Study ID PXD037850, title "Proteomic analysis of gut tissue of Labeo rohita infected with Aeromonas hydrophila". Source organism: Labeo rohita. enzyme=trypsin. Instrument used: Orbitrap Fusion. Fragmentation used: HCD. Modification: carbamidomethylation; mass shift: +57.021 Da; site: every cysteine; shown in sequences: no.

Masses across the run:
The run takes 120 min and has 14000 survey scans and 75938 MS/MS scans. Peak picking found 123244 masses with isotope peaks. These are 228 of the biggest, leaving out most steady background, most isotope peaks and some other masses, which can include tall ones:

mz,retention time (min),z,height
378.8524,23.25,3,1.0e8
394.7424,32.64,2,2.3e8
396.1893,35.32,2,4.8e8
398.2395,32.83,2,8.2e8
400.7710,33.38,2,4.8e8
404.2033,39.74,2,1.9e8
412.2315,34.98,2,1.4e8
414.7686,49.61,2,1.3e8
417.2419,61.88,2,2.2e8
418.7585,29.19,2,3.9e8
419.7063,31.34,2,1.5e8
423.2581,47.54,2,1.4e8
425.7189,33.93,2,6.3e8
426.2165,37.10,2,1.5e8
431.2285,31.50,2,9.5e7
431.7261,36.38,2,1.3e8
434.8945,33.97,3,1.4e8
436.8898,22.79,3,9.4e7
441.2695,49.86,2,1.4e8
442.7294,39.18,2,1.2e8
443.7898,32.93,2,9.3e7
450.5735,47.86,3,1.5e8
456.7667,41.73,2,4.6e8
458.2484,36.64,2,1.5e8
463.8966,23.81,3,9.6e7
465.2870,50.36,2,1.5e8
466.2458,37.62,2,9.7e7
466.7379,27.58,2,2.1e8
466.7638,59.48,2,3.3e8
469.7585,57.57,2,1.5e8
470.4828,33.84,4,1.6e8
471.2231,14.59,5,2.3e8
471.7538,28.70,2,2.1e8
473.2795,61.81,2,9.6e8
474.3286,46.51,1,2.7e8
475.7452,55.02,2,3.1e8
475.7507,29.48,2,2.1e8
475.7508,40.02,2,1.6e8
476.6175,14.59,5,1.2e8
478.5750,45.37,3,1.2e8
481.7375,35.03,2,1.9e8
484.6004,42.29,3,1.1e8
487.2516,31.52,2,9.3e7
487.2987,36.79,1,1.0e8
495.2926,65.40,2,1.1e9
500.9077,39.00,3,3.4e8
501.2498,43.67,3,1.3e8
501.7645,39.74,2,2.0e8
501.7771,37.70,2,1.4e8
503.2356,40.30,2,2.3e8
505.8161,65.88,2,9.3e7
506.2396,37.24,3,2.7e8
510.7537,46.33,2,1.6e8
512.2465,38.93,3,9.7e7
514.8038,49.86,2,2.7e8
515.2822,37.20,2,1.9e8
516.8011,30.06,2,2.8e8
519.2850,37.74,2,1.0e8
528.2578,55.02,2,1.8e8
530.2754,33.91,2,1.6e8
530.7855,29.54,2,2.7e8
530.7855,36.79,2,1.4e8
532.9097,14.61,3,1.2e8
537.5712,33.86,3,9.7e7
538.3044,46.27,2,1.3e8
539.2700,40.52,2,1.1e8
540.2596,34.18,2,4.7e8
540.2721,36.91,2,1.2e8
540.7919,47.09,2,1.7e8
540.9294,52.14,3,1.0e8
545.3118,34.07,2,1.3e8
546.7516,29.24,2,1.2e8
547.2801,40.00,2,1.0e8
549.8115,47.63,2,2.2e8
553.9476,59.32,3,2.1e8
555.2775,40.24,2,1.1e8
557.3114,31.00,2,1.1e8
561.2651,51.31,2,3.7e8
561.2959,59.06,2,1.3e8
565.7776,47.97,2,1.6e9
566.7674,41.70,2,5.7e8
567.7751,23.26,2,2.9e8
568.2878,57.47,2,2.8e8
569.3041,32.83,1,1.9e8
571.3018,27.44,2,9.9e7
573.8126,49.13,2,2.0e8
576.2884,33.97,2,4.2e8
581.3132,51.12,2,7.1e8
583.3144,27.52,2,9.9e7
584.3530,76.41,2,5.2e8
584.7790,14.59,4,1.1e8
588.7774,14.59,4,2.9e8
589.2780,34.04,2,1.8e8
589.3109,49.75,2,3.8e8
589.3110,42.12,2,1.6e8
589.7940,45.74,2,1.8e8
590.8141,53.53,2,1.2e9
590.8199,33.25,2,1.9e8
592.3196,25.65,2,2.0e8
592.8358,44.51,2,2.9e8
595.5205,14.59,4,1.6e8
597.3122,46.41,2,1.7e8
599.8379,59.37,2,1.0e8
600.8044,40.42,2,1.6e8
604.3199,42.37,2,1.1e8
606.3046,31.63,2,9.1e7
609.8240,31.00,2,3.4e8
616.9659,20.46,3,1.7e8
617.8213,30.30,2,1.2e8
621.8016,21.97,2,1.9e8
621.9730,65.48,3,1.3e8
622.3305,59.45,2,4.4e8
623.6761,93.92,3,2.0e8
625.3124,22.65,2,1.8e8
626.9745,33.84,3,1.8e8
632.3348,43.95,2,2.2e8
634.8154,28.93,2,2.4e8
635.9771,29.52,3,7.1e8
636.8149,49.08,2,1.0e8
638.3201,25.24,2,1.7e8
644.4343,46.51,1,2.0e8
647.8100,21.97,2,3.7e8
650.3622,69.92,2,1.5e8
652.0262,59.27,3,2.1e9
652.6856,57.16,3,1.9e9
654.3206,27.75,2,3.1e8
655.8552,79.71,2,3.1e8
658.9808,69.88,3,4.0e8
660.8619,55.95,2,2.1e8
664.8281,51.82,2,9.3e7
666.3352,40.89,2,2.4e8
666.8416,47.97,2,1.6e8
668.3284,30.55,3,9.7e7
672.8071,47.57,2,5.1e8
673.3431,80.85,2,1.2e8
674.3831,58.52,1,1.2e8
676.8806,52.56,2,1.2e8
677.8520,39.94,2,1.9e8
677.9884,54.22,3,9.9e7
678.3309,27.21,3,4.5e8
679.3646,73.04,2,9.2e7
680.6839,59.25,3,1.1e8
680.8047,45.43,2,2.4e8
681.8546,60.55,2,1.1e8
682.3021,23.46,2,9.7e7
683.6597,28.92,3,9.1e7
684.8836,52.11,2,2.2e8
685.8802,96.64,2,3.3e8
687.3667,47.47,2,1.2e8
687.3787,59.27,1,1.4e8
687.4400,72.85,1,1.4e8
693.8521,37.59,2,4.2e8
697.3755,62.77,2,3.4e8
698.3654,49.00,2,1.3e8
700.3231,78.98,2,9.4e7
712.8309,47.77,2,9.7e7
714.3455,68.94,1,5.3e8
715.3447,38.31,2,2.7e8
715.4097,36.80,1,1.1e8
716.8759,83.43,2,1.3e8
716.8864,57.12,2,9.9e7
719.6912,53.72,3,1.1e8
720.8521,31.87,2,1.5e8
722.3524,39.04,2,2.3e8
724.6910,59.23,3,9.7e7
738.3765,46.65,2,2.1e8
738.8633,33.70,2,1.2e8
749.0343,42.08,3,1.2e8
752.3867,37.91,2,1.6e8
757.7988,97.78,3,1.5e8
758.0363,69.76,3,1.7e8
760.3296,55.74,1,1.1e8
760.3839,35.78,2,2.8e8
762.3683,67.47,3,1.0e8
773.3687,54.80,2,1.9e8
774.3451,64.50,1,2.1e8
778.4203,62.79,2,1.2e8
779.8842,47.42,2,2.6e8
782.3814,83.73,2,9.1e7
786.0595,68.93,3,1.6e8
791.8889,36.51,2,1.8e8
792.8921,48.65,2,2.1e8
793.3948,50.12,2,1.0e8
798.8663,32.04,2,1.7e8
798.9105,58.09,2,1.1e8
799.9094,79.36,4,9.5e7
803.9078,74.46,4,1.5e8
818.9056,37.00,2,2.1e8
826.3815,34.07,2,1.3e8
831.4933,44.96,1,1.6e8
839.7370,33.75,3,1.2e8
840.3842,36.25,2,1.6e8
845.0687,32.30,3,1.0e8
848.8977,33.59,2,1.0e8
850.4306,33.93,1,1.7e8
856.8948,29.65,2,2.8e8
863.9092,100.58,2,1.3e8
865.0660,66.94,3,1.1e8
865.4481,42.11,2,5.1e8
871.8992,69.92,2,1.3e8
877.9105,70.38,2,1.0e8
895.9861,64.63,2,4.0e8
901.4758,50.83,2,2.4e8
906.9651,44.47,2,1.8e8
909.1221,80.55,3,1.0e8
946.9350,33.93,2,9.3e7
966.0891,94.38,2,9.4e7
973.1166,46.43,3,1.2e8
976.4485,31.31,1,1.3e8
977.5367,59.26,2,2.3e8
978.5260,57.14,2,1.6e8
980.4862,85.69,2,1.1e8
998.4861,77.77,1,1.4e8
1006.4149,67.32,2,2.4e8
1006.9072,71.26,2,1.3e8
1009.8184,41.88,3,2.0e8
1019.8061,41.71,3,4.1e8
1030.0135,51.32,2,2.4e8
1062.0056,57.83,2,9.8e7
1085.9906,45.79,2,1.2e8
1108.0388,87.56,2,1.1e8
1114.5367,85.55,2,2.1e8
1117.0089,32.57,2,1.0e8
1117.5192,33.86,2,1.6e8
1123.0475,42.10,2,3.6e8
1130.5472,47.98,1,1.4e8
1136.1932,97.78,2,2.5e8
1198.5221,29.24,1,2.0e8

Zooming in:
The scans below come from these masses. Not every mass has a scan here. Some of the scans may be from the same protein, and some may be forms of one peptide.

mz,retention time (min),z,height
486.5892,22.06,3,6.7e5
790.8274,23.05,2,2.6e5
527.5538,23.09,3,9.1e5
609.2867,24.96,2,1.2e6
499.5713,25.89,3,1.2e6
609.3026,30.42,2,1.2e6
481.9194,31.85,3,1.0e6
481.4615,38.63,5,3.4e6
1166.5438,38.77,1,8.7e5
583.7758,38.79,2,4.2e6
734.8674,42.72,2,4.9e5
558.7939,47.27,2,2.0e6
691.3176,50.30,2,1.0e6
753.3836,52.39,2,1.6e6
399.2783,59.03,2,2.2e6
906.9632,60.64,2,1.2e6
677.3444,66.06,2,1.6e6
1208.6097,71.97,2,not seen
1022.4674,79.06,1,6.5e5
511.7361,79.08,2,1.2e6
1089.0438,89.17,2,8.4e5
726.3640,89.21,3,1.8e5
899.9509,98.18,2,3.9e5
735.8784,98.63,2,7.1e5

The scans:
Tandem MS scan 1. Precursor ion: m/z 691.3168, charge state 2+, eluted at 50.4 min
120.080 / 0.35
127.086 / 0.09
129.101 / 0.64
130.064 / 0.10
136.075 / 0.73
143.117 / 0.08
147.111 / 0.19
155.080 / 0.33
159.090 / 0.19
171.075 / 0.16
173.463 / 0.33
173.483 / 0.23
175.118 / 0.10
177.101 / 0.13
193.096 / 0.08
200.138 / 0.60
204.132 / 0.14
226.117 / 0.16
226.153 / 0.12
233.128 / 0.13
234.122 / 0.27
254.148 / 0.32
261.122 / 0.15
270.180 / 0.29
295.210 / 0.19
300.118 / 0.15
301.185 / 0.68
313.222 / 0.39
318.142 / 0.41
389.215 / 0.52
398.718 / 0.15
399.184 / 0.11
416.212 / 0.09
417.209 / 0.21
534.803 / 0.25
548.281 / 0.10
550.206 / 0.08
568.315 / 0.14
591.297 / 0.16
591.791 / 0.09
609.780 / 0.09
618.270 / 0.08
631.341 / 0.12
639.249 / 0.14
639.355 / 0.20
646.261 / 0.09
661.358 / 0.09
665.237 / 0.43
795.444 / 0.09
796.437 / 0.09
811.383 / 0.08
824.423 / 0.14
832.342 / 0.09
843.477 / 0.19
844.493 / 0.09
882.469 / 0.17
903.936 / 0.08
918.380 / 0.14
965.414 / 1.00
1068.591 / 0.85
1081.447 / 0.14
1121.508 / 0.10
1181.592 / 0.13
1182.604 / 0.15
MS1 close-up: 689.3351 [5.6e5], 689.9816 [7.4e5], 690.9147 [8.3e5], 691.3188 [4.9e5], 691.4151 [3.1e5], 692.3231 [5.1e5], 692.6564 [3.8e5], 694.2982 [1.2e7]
Top hit: YPGVPSYSDDPGK
Chance of being right: 0.99
From: arylesterase (ROHU_030826, A0A498LP95)
Fragment ions: {"129.10": "y1-H2O", "136.08": "immonium Y", "147.11": "y1", "204.13": "y2", "233.13": "a2", "254.15": "PGV internal", "261.12": "b2", "301.19": "y3", "318.14": "b3", "389.22": "a4", "399.18": "y4-NH3", "416.21": "y4", "417.21": "b4", "550.21": "PSYSD internal", "609.78": "y12²⁺", "618.27": "y6", "665.24": "PSYSDD internal", "965.41": "y9", "1081.45": "b10", "1121.51": "y11"}

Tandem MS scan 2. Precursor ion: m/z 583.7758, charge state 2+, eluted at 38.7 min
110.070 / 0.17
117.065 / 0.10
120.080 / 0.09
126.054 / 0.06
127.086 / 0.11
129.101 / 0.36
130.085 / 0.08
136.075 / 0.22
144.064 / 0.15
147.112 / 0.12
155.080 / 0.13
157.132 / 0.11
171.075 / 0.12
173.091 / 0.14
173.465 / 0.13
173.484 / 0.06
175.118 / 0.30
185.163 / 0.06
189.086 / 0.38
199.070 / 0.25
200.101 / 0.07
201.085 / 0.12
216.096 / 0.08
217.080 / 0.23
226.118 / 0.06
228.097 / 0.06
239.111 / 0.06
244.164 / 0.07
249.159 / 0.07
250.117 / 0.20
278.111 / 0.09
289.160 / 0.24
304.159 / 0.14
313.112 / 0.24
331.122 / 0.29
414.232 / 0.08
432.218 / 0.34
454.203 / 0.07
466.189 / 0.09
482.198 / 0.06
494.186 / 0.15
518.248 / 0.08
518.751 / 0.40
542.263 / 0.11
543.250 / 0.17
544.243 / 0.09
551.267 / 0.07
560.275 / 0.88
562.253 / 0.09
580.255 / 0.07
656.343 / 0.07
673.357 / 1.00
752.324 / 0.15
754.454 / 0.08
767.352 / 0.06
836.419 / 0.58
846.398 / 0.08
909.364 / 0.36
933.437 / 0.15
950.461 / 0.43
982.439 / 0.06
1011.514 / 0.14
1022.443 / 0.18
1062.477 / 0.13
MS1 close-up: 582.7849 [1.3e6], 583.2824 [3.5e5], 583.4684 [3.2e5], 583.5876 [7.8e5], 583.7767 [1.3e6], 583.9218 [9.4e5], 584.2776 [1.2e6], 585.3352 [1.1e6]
Top hit: DTNYLQQER
Chance of being right: 0.99
From: DLA class II histocompatibility antigen, DR-1 beta chain (H4Q32_024823, A0ABQ8L3W4)
Fragment ions: {"136.08": "immonium Y", "175.12": "y1", "189.09": "a2", "199.07": "b2-H2O", "216.10": "TN internal", "217.08": "b2", "250.12": "NY-CO internal", "278.11": "NY internal", "304.16": "y2", "313.11": "b3-H2O", "331.12": "b3", "432.22": "y3", "466.19": "a4", "494.19": "b4", "542.26": "y4-H2O", "543.25": "y4-NH3", "560.28": "y4", "673.36": "y5", "836.42": "y6", "933.44": "y7-NH3", "950.46": "y7"}

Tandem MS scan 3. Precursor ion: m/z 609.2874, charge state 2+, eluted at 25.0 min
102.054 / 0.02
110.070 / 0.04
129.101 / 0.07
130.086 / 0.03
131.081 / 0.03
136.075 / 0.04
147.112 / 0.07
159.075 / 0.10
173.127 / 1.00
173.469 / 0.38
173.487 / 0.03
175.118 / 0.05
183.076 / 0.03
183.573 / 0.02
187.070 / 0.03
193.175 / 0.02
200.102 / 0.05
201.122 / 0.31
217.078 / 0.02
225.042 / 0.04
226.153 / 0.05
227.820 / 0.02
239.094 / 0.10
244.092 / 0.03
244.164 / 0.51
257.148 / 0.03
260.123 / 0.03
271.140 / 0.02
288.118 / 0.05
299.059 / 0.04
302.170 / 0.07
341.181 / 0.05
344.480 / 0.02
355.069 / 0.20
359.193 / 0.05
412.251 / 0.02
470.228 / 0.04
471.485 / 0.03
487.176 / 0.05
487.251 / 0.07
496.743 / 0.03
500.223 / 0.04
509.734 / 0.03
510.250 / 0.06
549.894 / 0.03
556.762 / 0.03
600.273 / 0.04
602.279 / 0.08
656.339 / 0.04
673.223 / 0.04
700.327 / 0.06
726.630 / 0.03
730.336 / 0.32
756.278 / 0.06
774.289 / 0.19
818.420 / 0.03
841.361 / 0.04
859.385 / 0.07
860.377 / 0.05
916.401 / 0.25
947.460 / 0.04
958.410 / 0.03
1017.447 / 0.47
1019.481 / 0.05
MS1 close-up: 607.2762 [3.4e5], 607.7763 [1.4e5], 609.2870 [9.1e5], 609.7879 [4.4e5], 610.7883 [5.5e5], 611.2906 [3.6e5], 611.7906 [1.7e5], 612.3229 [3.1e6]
Top hit: ISSAQEDDQPK
Chance of being right: 0.45
Runners-up: ISSQAEDDQPK (0.25); ISSQAEDQDPK (0.05); anything else (0.25)
Two adjacent residues could be the other way round.
Fragment ions (first sequence): {"102.05": "immonium E", "129.10": "y1-H2O", "130.09": "y1-NH3", "131.08": "SA-CO internal", "147.11": "y1", "159.08": "SA internal", "173.13": "a2", "200.10": "AQ internal", "201.12": "b2", "226.15": "y2-H2O", "244.09": "DQ internal", "244.16": "y2", "341.18": "b4-H2O", "359.19": "b4", "470.23": "b5-NH3", "487.25": "b5", "500.22": "y9-H2O²⁺", "600.27": "prec-H2O²⁺", "602.28": "y5", "841.36": "y7-H2O", "859.39": "y7", "1017.45": "y9"}

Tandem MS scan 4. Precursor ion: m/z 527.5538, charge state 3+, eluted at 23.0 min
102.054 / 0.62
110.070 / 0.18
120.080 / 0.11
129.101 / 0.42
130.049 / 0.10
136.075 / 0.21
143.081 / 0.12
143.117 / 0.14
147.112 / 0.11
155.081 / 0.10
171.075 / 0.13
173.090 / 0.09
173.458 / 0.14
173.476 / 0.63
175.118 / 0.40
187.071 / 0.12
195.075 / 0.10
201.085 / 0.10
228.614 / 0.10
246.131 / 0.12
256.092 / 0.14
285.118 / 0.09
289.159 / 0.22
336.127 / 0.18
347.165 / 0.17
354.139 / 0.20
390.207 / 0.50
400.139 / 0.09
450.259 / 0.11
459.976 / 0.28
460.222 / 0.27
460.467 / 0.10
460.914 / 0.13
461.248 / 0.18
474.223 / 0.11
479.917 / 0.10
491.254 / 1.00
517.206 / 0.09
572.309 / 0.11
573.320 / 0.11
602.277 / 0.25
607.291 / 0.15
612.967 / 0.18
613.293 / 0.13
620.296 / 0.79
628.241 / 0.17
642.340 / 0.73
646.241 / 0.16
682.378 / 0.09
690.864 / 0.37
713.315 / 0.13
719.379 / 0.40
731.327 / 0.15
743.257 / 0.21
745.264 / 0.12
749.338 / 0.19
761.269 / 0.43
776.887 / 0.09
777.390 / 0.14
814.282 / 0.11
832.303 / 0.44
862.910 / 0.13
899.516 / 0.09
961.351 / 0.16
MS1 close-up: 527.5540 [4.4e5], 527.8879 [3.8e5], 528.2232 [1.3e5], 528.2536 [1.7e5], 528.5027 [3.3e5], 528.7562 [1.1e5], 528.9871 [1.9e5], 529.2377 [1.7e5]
Top hit: ESHYEDAEETTNR
Chance of being right: 0.99
From: FACT complex subunit (H4Q32_028137, A0ABQ8MLH4)
Fragment ions: {"102.05": "a1", "110.07": "immonium H", "136.08": "immonium Y", "173.09": "AE-CO internal", "175.12": "y1", "187.07": "DA internal", "201.09": "AE internal", "246.13": "y4²⁺", "289.16": "y2", "336.13": "b3-H2O", "354.14": "b3", "390.21": "y3", "474.22": "y4-NH3", "491.25": "y4", "517.21": "b4", "620.30": "y5", "646.24": "b5", "731.33": "y6-H2O", "743.26": "b6-H2O", "749.34": "y6", "761.27": "b6", "832.30": "b7", "961.35": "b8"}

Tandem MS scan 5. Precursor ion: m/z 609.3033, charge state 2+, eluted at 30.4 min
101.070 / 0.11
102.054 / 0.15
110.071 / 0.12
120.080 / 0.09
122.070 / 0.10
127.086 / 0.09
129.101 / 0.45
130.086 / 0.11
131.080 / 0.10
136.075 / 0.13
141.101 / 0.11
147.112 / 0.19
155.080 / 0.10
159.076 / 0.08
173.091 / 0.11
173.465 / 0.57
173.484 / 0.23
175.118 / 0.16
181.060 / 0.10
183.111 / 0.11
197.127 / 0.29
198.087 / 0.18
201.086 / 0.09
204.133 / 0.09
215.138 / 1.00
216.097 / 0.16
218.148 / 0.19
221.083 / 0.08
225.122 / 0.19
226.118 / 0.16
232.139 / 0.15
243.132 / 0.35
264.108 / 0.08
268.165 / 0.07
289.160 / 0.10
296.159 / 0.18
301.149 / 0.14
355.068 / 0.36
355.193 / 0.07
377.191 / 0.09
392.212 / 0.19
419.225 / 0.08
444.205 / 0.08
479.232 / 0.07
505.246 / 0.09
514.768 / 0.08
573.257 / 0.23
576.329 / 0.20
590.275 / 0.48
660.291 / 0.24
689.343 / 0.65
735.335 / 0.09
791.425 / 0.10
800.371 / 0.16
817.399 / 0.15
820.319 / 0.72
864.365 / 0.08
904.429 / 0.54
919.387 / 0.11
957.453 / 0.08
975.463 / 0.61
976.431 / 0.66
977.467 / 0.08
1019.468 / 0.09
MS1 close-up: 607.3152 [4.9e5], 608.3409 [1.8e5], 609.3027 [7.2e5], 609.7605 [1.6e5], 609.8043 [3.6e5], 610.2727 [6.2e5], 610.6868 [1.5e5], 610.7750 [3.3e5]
Top hit: ELASQVNEEAK
Chance of being right: 0.99
From: FACT complex subunit (H4Q32_028137, A0ABQ8MLH4)
Fragment ions: {"101.07": "immonium Q", "102.05": "a1", "129.10": "y1-H2O", "130.09": "y1-NH3", "131.08": "AS-CO internal", "147.11": "y1", "159.08": "AS internal", "173.09": "EA-CO internal", "198.09": "SQ-H2O internal", "201.09": "EA internal", "215.14": "a2", "216.10": "SQ internal", "218.15": "y2", "225.12": "b2-H2O", "243.13": "b2", "296.16": "b3-H2O", "444.21": "y8-NH3²⁺", "479.23": "y9-H2O²⁺", "590.28": "y5", "689.34": "y6", "800.37": "y7-NH3", "817.40": "y7", "904.43": "y8", "957.45": "y9-H2O", "975.46": "y9"}
Looks chimeric with: GSVGVCSPEDGR (2+), giving y1 175.12, y2 232.14, b4 301.15, y5 573.26, y6 660.29, y7 820.32, y8 919.39

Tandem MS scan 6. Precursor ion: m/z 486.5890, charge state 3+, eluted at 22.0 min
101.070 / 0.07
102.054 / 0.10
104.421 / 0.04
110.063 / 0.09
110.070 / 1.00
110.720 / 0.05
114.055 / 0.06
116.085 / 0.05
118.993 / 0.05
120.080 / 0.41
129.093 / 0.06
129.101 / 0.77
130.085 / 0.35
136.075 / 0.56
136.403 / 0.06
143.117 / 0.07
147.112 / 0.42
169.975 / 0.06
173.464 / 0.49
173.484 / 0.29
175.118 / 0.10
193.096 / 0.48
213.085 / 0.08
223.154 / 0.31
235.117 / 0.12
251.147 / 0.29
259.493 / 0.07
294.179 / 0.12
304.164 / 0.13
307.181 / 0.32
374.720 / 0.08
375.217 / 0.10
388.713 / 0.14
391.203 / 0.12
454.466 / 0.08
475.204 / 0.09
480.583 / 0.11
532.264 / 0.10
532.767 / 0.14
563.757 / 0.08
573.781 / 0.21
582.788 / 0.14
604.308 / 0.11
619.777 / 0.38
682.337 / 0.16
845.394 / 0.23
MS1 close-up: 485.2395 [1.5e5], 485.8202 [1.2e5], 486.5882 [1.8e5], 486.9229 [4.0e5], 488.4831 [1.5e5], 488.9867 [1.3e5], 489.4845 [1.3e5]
Top hit: HLKPHYESATFK
Chance of being right: 0.98
From: Tripartite motif-containing protein 16 (H4Q32_002942, A0ABQ8MPE8)
Fragment ions: {"102.05": "immonium E", "110.07": "immonium H", "120.08": "immonium F", "129.10": "y1-H2O", "130.09": "y1-NH3", "136.08": "immonium Y", "147.11": "y1", "223.15": "a2", "235.12": "PH internal", "251.15": "b2", "294.18": "y2", "307.18": "b5²⁺", "388.71": "b6²⁺", "480.58": "prec-H2O³⁺", "532.26": "b9²⁺", "573.78": "b10-H2O²⁺", "582.79": "b10²⁺", "604.31": "y10²⁺", "682.34": "y6", "845.39": "y7"}

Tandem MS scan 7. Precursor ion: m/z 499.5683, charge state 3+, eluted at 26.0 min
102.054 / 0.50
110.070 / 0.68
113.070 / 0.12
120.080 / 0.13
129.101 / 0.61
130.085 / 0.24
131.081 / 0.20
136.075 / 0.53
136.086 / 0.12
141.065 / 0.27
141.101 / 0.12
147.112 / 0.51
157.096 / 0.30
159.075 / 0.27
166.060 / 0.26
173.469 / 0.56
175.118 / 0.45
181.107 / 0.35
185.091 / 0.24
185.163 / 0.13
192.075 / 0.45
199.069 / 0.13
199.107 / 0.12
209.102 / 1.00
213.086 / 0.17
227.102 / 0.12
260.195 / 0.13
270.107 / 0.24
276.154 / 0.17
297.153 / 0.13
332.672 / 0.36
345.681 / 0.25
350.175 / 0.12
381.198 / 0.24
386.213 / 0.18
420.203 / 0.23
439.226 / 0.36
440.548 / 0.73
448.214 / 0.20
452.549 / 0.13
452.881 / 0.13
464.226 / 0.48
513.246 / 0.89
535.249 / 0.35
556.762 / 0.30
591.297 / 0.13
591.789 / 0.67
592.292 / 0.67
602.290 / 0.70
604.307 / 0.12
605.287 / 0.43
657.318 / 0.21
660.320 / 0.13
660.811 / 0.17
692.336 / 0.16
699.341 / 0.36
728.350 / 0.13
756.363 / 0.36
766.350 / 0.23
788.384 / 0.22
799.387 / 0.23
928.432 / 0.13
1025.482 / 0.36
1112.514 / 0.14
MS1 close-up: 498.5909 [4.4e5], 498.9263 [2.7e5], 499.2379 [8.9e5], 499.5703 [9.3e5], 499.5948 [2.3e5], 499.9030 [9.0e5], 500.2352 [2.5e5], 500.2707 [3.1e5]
Top hit: ASEPSPEAHSDLEK
Chance of being right: 0.99
From: Cell cycle progression protein 1 (H4Q32_017659, A0ABQ8LY20)
Fragment ions: {"102.05": "immonium E", "110.07": "immonium H", "129.10": "y1-H2O", "130.09": "y1-NH3", "131.08": "a2", "141.07": "b2-H2O", "147.11": "y1", "159.08": "b2", "270.11": "b3-H2O", "276.15": "y2", "513.25": "y9²⁺", "556.76": "y10²⁺", "591.30": "y5", "605.29": "y11²⁺", "728.35": "y6", "799.39": "y7", "928.43": "y8", "1025.48": "y9", "1112.51": "y10"}

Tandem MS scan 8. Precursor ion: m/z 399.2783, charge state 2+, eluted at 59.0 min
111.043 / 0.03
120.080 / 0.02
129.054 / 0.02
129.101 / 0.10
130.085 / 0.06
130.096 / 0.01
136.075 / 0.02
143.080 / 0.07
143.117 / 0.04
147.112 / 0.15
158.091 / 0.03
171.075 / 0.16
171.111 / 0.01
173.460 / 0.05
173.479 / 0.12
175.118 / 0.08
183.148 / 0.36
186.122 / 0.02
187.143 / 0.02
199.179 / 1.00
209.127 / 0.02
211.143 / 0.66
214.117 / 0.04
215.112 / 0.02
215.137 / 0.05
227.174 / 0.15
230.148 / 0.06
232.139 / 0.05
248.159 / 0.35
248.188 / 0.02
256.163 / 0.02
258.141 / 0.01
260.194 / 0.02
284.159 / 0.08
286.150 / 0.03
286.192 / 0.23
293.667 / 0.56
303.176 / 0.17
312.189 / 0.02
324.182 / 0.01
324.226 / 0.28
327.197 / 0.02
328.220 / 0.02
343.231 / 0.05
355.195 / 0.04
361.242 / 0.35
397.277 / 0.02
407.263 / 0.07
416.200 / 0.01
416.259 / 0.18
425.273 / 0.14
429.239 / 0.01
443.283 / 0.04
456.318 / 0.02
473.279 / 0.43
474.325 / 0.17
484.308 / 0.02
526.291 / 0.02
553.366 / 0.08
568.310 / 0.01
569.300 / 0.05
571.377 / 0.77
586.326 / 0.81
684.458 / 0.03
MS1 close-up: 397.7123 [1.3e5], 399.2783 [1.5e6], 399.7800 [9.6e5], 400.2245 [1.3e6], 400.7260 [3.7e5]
Top hit: LLPTLLK
Chance of being right: 0.90
From: Stonustoxin subunit alpha (H4Q32_010708, A0ABQ8LTX3)
Fragment ions: {"129.10": "y1-H2O", "130.09": "y1-NH3", "147.11": "y1", "199.18": "a2", "227.17": "b2", "260.19": "y2", "286.19": "y5²⁺", "312.19": "LPT internal", "324.23": "b3", "328.22": "TLL internal", "397.28": "a4", "407.26": "b4-H2O", "425.27": "b4", "456.32": "y4-H2O", "474.33": "y4", "553.37": "y5-H2O", "571.38": "y5", "684.46": "y6"}

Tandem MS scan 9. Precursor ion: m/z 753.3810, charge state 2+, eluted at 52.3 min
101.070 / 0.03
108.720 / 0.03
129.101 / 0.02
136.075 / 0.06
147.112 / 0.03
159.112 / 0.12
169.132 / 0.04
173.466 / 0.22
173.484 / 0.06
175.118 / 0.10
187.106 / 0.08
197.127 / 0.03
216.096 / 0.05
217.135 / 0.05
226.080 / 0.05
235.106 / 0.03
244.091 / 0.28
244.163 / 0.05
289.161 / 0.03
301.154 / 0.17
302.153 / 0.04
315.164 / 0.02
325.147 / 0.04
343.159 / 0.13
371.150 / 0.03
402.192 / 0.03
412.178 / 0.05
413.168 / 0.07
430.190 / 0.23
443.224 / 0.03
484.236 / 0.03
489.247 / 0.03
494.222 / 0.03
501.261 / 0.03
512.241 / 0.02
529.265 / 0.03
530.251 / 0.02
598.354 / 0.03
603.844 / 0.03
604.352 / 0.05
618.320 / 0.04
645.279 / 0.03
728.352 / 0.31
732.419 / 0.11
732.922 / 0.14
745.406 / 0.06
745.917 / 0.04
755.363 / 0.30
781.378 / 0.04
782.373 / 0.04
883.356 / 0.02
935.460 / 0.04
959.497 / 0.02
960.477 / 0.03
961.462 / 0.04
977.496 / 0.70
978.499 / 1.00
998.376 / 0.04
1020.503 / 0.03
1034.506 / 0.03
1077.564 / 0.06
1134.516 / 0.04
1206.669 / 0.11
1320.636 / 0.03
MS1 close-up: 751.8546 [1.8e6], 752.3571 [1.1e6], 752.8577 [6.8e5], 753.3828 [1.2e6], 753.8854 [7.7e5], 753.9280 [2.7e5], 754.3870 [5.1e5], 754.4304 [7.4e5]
Top hit: SVNEVPVYTVENR
Chance of being right: 0.99
From: Tripartite motif-containing protein 16 (H4Q32_002942, A0ABQ8MPE8)
Fragment ions: {"136.08": "immonium Y", "159.11": "a2", "175.12": "y1", "187.11": "b2", "289.16": "y2", "301.15": "b3", "325.15": "VNE-H2O internal", "343.16": "VNE internal", "402.19": "a4", "412.18": "b4-H2O", "413.17": "b4-NH3", "430.19": "b4", "489.25": "y8²⁺", "501.26": "a5", "512.24": "b5-NH3", "529.27": "b5", "618.32": "y5", "781.38": "y6", "959.50": "y8-H2O", "960.48": "y8-NH3", "977.50": "y8"}

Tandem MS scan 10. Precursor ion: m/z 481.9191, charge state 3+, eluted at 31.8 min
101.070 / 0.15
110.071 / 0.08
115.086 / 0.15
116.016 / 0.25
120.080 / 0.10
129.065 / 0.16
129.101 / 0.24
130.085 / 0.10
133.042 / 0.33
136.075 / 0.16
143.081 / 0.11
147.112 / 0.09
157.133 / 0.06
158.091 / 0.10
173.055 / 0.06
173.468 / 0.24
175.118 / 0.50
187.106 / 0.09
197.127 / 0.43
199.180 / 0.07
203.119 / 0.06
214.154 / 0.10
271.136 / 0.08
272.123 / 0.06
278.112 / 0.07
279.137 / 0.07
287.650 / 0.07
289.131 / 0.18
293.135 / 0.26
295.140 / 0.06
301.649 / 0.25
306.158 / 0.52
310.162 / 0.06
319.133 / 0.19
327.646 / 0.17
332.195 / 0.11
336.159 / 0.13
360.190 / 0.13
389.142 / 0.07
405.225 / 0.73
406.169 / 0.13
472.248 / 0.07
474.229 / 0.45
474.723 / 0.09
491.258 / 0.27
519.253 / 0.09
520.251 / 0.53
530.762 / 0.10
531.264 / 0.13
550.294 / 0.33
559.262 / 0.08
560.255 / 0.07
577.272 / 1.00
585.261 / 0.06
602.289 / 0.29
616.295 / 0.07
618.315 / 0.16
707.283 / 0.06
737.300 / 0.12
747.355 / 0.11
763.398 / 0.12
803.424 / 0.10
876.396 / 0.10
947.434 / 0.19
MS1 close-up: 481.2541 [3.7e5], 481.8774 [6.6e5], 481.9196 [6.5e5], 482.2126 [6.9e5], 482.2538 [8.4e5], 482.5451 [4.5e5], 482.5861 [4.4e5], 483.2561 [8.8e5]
Top hit: AAQLLAEEGEKER
Chance of being right: 0.99
From: Cell cycle progression protein 1 (H4Q32_017659, A0ABQ8LY20)
Fragment ions: {"101.07": "immonium Q", "115.09": "a2", "143.08": "b2", "158.09": "y1-NH3", "175.12": "y1", "271.14": "b3", "530.76": "y9²⁺", "531.26": "y9²⁺ M+1", "618.32": "y5", "747.36": "y6", "876.40": "y7", "947.43": "y8"}

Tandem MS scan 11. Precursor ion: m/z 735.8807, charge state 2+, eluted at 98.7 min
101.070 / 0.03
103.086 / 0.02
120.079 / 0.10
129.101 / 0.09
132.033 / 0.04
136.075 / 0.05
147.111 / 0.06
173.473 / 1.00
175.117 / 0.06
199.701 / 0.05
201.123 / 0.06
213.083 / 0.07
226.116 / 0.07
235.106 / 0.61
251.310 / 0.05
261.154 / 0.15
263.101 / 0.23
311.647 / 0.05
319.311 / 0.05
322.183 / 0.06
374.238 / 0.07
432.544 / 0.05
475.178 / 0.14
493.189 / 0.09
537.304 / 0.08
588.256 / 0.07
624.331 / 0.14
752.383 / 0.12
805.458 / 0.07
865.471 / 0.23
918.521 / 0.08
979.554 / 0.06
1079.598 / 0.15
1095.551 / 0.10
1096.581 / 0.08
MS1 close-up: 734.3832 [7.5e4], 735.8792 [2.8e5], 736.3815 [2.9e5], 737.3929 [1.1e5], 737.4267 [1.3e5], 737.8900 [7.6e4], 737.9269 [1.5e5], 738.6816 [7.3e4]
Top hit: DFETLLQSYLNK
Chance of being right: 0.99
From: Cell cycle progression protein 1 (H4Q32_017659, A0ABQ8LY20)
Fragment ions: {"101.07": "immonium Q", "120.08": "immonium F", "129.10": "y1-H2O", "136.08": "immonium Y", "147.11": "y1", "235.11": "a2", "261.15": "y2", "263.10": "b2", "374.24": "y3", "475.18": "b4-H2O", "493.19": "b4", "537.30": "y4", "588.26": "b5-H2O", "624.33": "y5", "752.38": "y6", "865.47": "y7", "1079.60": "y9"}

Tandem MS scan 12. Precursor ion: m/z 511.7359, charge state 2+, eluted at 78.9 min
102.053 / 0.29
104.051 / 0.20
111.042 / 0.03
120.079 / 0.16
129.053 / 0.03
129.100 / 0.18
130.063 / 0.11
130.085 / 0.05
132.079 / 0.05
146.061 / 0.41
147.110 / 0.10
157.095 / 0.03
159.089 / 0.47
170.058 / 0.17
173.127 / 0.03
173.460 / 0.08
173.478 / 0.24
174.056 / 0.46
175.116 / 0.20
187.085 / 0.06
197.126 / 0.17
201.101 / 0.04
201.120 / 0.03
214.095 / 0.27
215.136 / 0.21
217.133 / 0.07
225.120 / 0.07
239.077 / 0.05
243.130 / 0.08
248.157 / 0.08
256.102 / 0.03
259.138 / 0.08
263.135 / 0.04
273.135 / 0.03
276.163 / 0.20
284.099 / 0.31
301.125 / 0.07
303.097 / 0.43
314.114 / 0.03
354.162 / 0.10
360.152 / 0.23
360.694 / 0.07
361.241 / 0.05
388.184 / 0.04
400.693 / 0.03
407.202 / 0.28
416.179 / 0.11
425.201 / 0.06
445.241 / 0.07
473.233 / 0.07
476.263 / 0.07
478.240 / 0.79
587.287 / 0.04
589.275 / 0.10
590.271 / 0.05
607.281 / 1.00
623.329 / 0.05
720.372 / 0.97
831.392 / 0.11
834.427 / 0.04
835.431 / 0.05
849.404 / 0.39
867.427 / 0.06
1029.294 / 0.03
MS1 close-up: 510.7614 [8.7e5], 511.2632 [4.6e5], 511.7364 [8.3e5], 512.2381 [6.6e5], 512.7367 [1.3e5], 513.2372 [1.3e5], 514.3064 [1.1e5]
Top hit: [Acetyl]-MELEAMTR
Chance of being right: 0.99
From: Dolichyl-diphosphooligosaccharide-protein glycosyltransferase subunit TMEM258 (H4Q32_018738, A0ABQ8LFT2)
Fragment ions: {"102.05": "immonium E", "104.05": "immonium M", "146.06": "a1", "174.06": "b1", "175.12": "y1", "215.14": "EL-CO internal", "225.12": "EL-H2O internal", "243.13": "EL internal", "259.14": "y2-NH3", "276.16": "y2", "303.10": "b2", "388.18": "a3", "407.20": "y3", "416.18": "b3", "425.20": "y7²⁺", "478.24": "y4", "589.28": "y5-H2O", "607.28": "y5", "720.37": "y6", "831.39": "y7-H2O", "849.40": "y7"}

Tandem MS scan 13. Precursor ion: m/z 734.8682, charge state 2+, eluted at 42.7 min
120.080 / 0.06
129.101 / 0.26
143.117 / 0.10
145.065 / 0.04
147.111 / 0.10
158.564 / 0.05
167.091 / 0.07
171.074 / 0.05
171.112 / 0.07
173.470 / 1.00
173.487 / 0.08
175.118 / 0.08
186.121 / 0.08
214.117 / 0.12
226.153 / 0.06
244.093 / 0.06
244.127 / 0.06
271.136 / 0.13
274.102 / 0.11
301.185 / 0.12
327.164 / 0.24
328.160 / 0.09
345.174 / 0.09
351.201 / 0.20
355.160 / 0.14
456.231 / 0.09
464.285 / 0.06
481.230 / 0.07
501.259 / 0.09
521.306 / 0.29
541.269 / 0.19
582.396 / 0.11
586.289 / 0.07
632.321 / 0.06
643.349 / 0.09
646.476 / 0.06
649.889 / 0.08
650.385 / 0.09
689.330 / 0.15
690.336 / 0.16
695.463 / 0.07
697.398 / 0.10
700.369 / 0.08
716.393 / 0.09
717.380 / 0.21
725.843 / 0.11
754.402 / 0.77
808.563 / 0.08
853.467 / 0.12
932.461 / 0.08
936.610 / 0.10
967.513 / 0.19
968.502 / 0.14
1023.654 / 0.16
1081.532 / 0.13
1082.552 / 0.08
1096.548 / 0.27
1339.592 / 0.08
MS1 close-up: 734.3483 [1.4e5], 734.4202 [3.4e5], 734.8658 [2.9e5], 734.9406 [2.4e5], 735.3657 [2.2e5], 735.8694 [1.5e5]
Top hit: ESGVENVGPVAEGPK
Chance of being right: 0.99
From: Cell cycle progression protein 1 (H4Q32_017659, A0ABQ8LY20)
Fragment ions: {"129.10": "y1-H2O", "147.11": "y1", "226.15": "y2-H2O", "244.13": "SGV internal", "271.14": "NVG internal", "274.10": "b3", "301.19": "y3", "355.16": "b4-H2O", "501.26": "y5", "697.40": "y7", "725.84": "prec-H2O²⁺", "754.40": "y8", "853.47": "y9", "967.51": "y10", "1096.55": "y11"}

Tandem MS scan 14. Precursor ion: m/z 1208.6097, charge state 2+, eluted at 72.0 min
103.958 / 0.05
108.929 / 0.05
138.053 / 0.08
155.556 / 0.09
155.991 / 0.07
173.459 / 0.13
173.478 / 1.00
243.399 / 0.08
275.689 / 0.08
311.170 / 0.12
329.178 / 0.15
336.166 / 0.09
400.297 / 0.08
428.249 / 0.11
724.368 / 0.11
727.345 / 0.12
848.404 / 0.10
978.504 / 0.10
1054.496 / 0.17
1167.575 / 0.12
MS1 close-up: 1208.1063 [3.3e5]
Top hit: VTQVYADDGSVIIGSSVATQYGGK via the M+1 peak
Chance of being right: 0.60
Runners-up: anything else (0.40)
From: arylesterase (ROHU_030826, A0A498LP95), if the peptide is right
Fragment ions: {"311.17": "b3-H2O", "329.18": "b3", "428.25": "b4", "724.37": "y7", "1054.50": "y11"}

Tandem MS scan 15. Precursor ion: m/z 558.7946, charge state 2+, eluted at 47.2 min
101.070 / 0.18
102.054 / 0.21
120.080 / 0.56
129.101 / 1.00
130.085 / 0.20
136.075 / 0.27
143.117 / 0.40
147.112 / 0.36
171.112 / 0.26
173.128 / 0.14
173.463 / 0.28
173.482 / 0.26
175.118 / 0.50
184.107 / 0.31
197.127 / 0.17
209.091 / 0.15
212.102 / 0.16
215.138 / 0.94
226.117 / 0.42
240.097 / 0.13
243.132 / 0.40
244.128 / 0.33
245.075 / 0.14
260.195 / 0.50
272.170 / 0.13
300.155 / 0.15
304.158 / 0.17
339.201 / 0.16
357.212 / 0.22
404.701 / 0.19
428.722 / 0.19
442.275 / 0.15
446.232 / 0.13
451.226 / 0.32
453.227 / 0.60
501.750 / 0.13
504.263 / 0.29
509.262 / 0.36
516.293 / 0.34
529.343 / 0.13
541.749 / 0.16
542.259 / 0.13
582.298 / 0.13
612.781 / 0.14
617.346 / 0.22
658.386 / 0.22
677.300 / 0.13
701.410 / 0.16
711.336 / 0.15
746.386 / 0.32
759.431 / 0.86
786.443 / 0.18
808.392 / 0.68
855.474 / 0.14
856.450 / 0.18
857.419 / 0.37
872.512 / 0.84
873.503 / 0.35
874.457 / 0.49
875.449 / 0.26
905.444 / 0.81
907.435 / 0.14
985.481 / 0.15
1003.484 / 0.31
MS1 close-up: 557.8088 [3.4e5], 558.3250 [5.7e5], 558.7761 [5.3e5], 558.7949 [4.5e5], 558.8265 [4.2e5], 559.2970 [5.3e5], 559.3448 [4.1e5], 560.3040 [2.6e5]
Top hit: LEQEIDELK
Chance of being right: 0.99
From: Tripartite motif-containing protein 16 (H4Q32_002942, A0ABQ8MPE8)
Fragment ions: {"101.07": "immonium Q", "102.05": "immonium E", "129.10": "y1-H2O", "130.09": "y1-NH3", "147.11": "y1", "215.14": "a2", "243.13": "b2", "260.20": "y2", "428.72": "y7-H2O²⁺", "504.26": "y4", "617.35": "y5", "746.39": "y6", "857.42": "y7-NH3", "985.48": "y8-H2O", "1003.48": "y8"}

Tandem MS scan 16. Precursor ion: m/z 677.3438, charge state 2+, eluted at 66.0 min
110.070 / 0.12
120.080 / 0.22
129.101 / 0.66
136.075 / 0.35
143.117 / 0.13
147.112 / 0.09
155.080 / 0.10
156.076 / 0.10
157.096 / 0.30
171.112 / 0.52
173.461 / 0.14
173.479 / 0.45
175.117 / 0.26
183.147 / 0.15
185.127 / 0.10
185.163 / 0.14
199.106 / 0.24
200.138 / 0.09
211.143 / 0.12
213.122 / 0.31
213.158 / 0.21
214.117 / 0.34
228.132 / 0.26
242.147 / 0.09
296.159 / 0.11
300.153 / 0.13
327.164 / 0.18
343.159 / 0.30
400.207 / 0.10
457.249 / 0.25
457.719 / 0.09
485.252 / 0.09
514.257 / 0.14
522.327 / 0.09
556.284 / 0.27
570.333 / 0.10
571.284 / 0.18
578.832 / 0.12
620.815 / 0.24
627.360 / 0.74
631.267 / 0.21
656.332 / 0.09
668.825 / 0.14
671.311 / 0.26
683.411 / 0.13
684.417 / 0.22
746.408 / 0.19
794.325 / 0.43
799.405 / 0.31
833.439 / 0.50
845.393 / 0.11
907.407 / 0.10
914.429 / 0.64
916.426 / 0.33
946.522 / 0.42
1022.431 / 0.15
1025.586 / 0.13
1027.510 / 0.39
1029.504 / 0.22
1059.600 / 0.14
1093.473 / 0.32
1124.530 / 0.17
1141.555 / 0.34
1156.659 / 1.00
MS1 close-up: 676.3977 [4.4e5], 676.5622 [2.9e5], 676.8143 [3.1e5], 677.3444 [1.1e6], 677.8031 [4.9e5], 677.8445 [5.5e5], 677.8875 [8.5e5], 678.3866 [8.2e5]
Top hit: [Acetyl]-AVNLDKDAFYR
Chance of being right: 0.99
From: FACT complex subunit (H4Q32_028137, A0ABQ8MLH4)
Fragment ions: {"120.08": "immonium F", "136.08": "immonium Y", "175.12": "y1", "185.13": "a2", "213.12": "b2", "327.16": "b3", "343.16": "NLD internal", "400.21": "y6²⁺", "457.72": "y7²⁺", "485.25": "y3", "514.26": "y8²⁺", "556.28": "y4", "571.28": "y9²⁺", "620.82": "y10²⁺", "668.83": "prec-NH3²⁺", "671.31": "y5", "799.41": "y6", "914.43": "y7", "1027.51": "y8", "1124.53": "y9-NH3", "1141.56": "y9"}

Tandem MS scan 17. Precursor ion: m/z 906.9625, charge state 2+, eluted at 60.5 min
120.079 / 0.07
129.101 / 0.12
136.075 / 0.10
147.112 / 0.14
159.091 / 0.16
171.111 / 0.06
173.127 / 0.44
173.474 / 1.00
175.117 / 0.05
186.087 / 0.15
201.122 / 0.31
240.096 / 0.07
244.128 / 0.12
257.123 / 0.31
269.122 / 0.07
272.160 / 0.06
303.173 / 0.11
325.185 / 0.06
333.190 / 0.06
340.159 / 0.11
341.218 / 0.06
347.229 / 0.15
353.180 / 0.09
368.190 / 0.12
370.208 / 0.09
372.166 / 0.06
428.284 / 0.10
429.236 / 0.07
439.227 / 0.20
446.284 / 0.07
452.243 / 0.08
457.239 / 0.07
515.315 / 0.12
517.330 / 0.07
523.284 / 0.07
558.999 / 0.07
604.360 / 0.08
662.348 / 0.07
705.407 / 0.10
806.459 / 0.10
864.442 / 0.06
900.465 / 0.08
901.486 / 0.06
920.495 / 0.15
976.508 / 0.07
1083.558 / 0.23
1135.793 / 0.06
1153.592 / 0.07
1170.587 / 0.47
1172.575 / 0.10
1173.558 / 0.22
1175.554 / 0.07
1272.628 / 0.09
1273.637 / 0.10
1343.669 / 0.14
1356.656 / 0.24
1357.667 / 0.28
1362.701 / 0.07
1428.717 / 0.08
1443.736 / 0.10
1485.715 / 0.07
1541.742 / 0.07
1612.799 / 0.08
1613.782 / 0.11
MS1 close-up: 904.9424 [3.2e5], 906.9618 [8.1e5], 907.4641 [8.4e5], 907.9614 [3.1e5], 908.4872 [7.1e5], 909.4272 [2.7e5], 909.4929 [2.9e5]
Top hit: TVAGGAWSYNTTSAVTVK
Chance of being right: 0.99
From: 60S ribosomal protein L37a (H4Q32_023092, A0ABQ8M8P5)
Fragment ions: {"129.10": "y1-H2O", "136.08": "immonium Y", "147.11": "y1", "159.09": "immonium W", "171.11": "VA internal", "173.13": "a2", "186.09": "AGG internal", "201.12": "b2", "257.12": "AGGA internal", "272.16": "b3", "347.23": "y3", "368.19": "b5-H2O", "372.17": "GGAW internal", "428.28": "y4-H2O", "439.23": "b6-H2O", "452.24": "y9-NH3²⁺", "457.24": "b6", "517.33": "y5", "604.36": "y6", "705.41": "y7", "806.46": "y8", "920.50": "y9", "1083.56": "y10", "1170.59": "y11", "1356.66": "y12", "1357.67": "y12 M+1", "1541.74": "y15", "1612.80": "y16"}

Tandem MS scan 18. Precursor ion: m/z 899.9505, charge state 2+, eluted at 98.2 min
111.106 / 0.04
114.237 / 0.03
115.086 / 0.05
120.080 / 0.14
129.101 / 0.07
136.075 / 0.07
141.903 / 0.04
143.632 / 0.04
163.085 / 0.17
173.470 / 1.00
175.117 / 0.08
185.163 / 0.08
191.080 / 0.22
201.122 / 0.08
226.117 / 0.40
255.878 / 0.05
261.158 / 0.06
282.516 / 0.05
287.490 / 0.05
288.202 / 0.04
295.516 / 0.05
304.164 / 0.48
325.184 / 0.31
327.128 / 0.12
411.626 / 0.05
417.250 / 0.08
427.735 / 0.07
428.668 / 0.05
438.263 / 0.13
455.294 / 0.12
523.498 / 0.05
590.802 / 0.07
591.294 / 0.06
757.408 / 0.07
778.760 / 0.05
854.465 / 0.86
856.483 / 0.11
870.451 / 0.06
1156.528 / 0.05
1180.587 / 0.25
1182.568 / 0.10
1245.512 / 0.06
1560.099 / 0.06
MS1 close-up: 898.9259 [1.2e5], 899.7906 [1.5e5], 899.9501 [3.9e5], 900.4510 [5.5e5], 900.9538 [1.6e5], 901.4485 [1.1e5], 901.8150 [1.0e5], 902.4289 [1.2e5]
Top hit: [Carbamyl]-FLLSDPNDPPGSEVIR
Chance of being right: 0.90
From: arylesterase (ROHU_030826, A0A498LP95)
Fragment ions: {"120.08": "immonium F", "163.09": "a1", "175.12": "y1", "191.08": "b1", "201.12": "LS internal", "288.20": "y2", "304.16": "b2", "327.13": "DPN internal", "417.25": "b3", "427.74": "y8²⁺", "590.80": "y11²⁺", "757.41": "y7", "854.47": "y8", "1180.59": "y11"}

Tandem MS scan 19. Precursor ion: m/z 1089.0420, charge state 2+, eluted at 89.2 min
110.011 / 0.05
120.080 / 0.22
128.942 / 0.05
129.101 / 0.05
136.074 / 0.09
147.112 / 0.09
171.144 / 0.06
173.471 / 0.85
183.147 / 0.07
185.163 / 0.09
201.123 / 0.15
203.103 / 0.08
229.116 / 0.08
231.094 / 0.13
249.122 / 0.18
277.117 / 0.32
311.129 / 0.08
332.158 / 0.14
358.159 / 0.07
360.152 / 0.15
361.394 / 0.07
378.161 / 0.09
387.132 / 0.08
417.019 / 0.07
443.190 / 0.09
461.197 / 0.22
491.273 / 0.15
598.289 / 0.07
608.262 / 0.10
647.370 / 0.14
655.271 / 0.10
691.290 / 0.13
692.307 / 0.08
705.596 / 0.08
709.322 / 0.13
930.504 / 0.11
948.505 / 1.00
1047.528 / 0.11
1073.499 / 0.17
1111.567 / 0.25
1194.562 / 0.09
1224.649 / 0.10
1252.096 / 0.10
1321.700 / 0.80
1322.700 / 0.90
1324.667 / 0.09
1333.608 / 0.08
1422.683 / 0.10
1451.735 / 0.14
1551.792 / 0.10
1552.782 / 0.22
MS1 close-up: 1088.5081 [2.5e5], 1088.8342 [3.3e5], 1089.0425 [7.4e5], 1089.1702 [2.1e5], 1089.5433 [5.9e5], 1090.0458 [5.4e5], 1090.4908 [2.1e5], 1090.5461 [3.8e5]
Top hit: FETTFTEPLYPGFGVGTSVK
Chance of being right: 0.99
From: Tripartite motif-containing protein 16 (H4Q32_002942, A0ABQ8MPE8)
Fragment ions: {"120.08": "immonium F", "129.10": "y1-H2O", "136.07": "immonium Y", "147.11": "y1", "203.10": "TT internal", "231.09": "ET internal", "249.12": "a2", "277.12": "b2", "360.15": "b3-H2O", "378.16": "b3", "461.20": "b4-H2O", "491.27": "y5", "608.26": "b5-H2O", "647.37": "y7", "930.50": "y10-H2O", "948.51": "y10", "1111.57": "y11", "1224.65": "y12", "1321.70": "y13", "1322.70": "y13 M+1", "1551.79": "y15"}

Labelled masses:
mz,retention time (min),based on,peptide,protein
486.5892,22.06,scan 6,HLKPHYESATFK,Tripartite motif-containing protein 16 (A0ABQ8MPE8)
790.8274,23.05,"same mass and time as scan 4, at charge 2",ESHYEDAEETTNR,FACT complex subunit (A0ABQ8MLH4)
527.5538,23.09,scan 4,ESHYEDAEETTNR,FACT complex subunit (A0ABQ8MLH4)
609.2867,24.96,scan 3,ISSAQEDDQPK (only a guess),-
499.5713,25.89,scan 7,ASEPSPEAHSDLEK,Cell cycle progression protein 1 (A0ABQ8LY20)
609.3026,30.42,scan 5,ELASQVNEEAK,FACT complex subunit (A0ABQ8MLH4)
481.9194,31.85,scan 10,AAQLLAEEGEKER,Cell cycle progression protein 1 (A0ABQ8LY20)
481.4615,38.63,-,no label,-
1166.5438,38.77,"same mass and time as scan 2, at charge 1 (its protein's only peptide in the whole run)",DTNYLQQER,"DLA class II histocompatibility antigen, DR-1 beta chain (A0ABQ8L3W4) (rests on one peptide)"
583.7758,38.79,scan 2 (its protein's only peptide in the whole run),DTNYLQQER,"DLA class II histocompatibility antigen, DR-1 beta chain (A0ABQ8L3W4) (rests on one peptide)"
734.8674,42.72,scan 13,ESGVENVGPVAEGPK,Cell cycle progression protein 1 (A0ABQ8LY20)
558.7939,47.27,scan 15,LEQEIDELK,Tripartite motif-containing protein 16 (A0ABQ8MPE8)
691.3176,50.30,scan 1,YPGVPSYSDDPGK,arylesterase (A0A498LP95)
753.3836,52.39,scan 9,SVNEVPVYTVENR,Tripartite motif-containing protein 16 (A0ABQ8MPE8)
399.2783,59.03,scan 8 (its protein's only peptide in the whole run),LLPTLLK,Stonustoxin subunit alpha (A0ABQ8LTX3) (rests on one peptide)
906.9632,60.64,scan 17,TVAGGAWSYNTTSAVTVK,60S ribosomal protein L37a (A0ABQ8M8P5)
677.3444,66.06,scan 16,[Acetyl]-AVNLDKDAFYR,FACT complex subunit (A0ABQ8MLH4)
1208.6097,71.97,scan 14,VTQVYADDGSVIIGSSVATQYGGK via the M+1 peak (uncertain),"arylesterase (A0A498LP95), if the peptide is right"
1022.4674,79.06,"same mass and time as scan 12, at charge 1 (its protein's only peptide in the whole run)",[Acetyl]-MELEAMTR,Dolichyl-diphosphooligosaccharide-protein glycosyltransferase subunit TMEM258 (A0ABQ8LFT2) (rests on one peptide)
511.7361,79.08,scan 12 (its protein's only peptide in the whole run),[Acetyl]-MELEAMTR,Dolichyl-diphosphooligosaccharide-protein glycosyltransferase subunit TMEM258 (A0ABQ8LFT2) (rests on one peptide)
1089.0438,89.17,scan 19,FETTFTEPLYPGFGVGTSVK,Tripartite motif-containing protein 16 (A0ABQ8MPE8)
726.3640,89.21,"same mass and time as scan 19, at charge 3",FETTFTEPLYPGFGVGTSVK,Tripartite motif-containing protein 16 (A0ABQ8MPE8)
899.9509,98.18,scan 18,[Carbamyl]-FLLSDPNDPPGSEVIR,arylesterase (A0A498LP95)
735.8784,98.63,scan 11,DFETLLQSYLNK,Cell cycle progression protein 1 (A0ABQ8LY20)

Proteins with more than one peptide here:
- Scans 1 and 18: 2 peptides of arylesterase (ROHU_030826, A0A498LP95). These scans cover residues 268-280 and 441-456 of its 506 residues. Scan 14 may belong here too.
- Scans 4, 5 and 16: 3 peptides of FACT complex subunit (H4Q32_028137, A0ABQ8MLH4). These scans cover residues 2-12, 482-492 and 966-978 of its 997 residues.
- Scans 6, 9, 15 and 19: 4 peptides of Tripartite motif-containing protein 16 (H4Q32_002942, A0ABQ8MPE8). These scans cover residues 125-136, 367-375, 448-460 and 639-658 of its 663 residues.
- Scans 7, 10, 11 and 13: 4 peptides of Cell cycle progression protein 1 (H4Q32_017659, A0ABQ8LY20). These scans cover residues 20-34, 42-55, 320-332 and 753-764 of its 869 residues.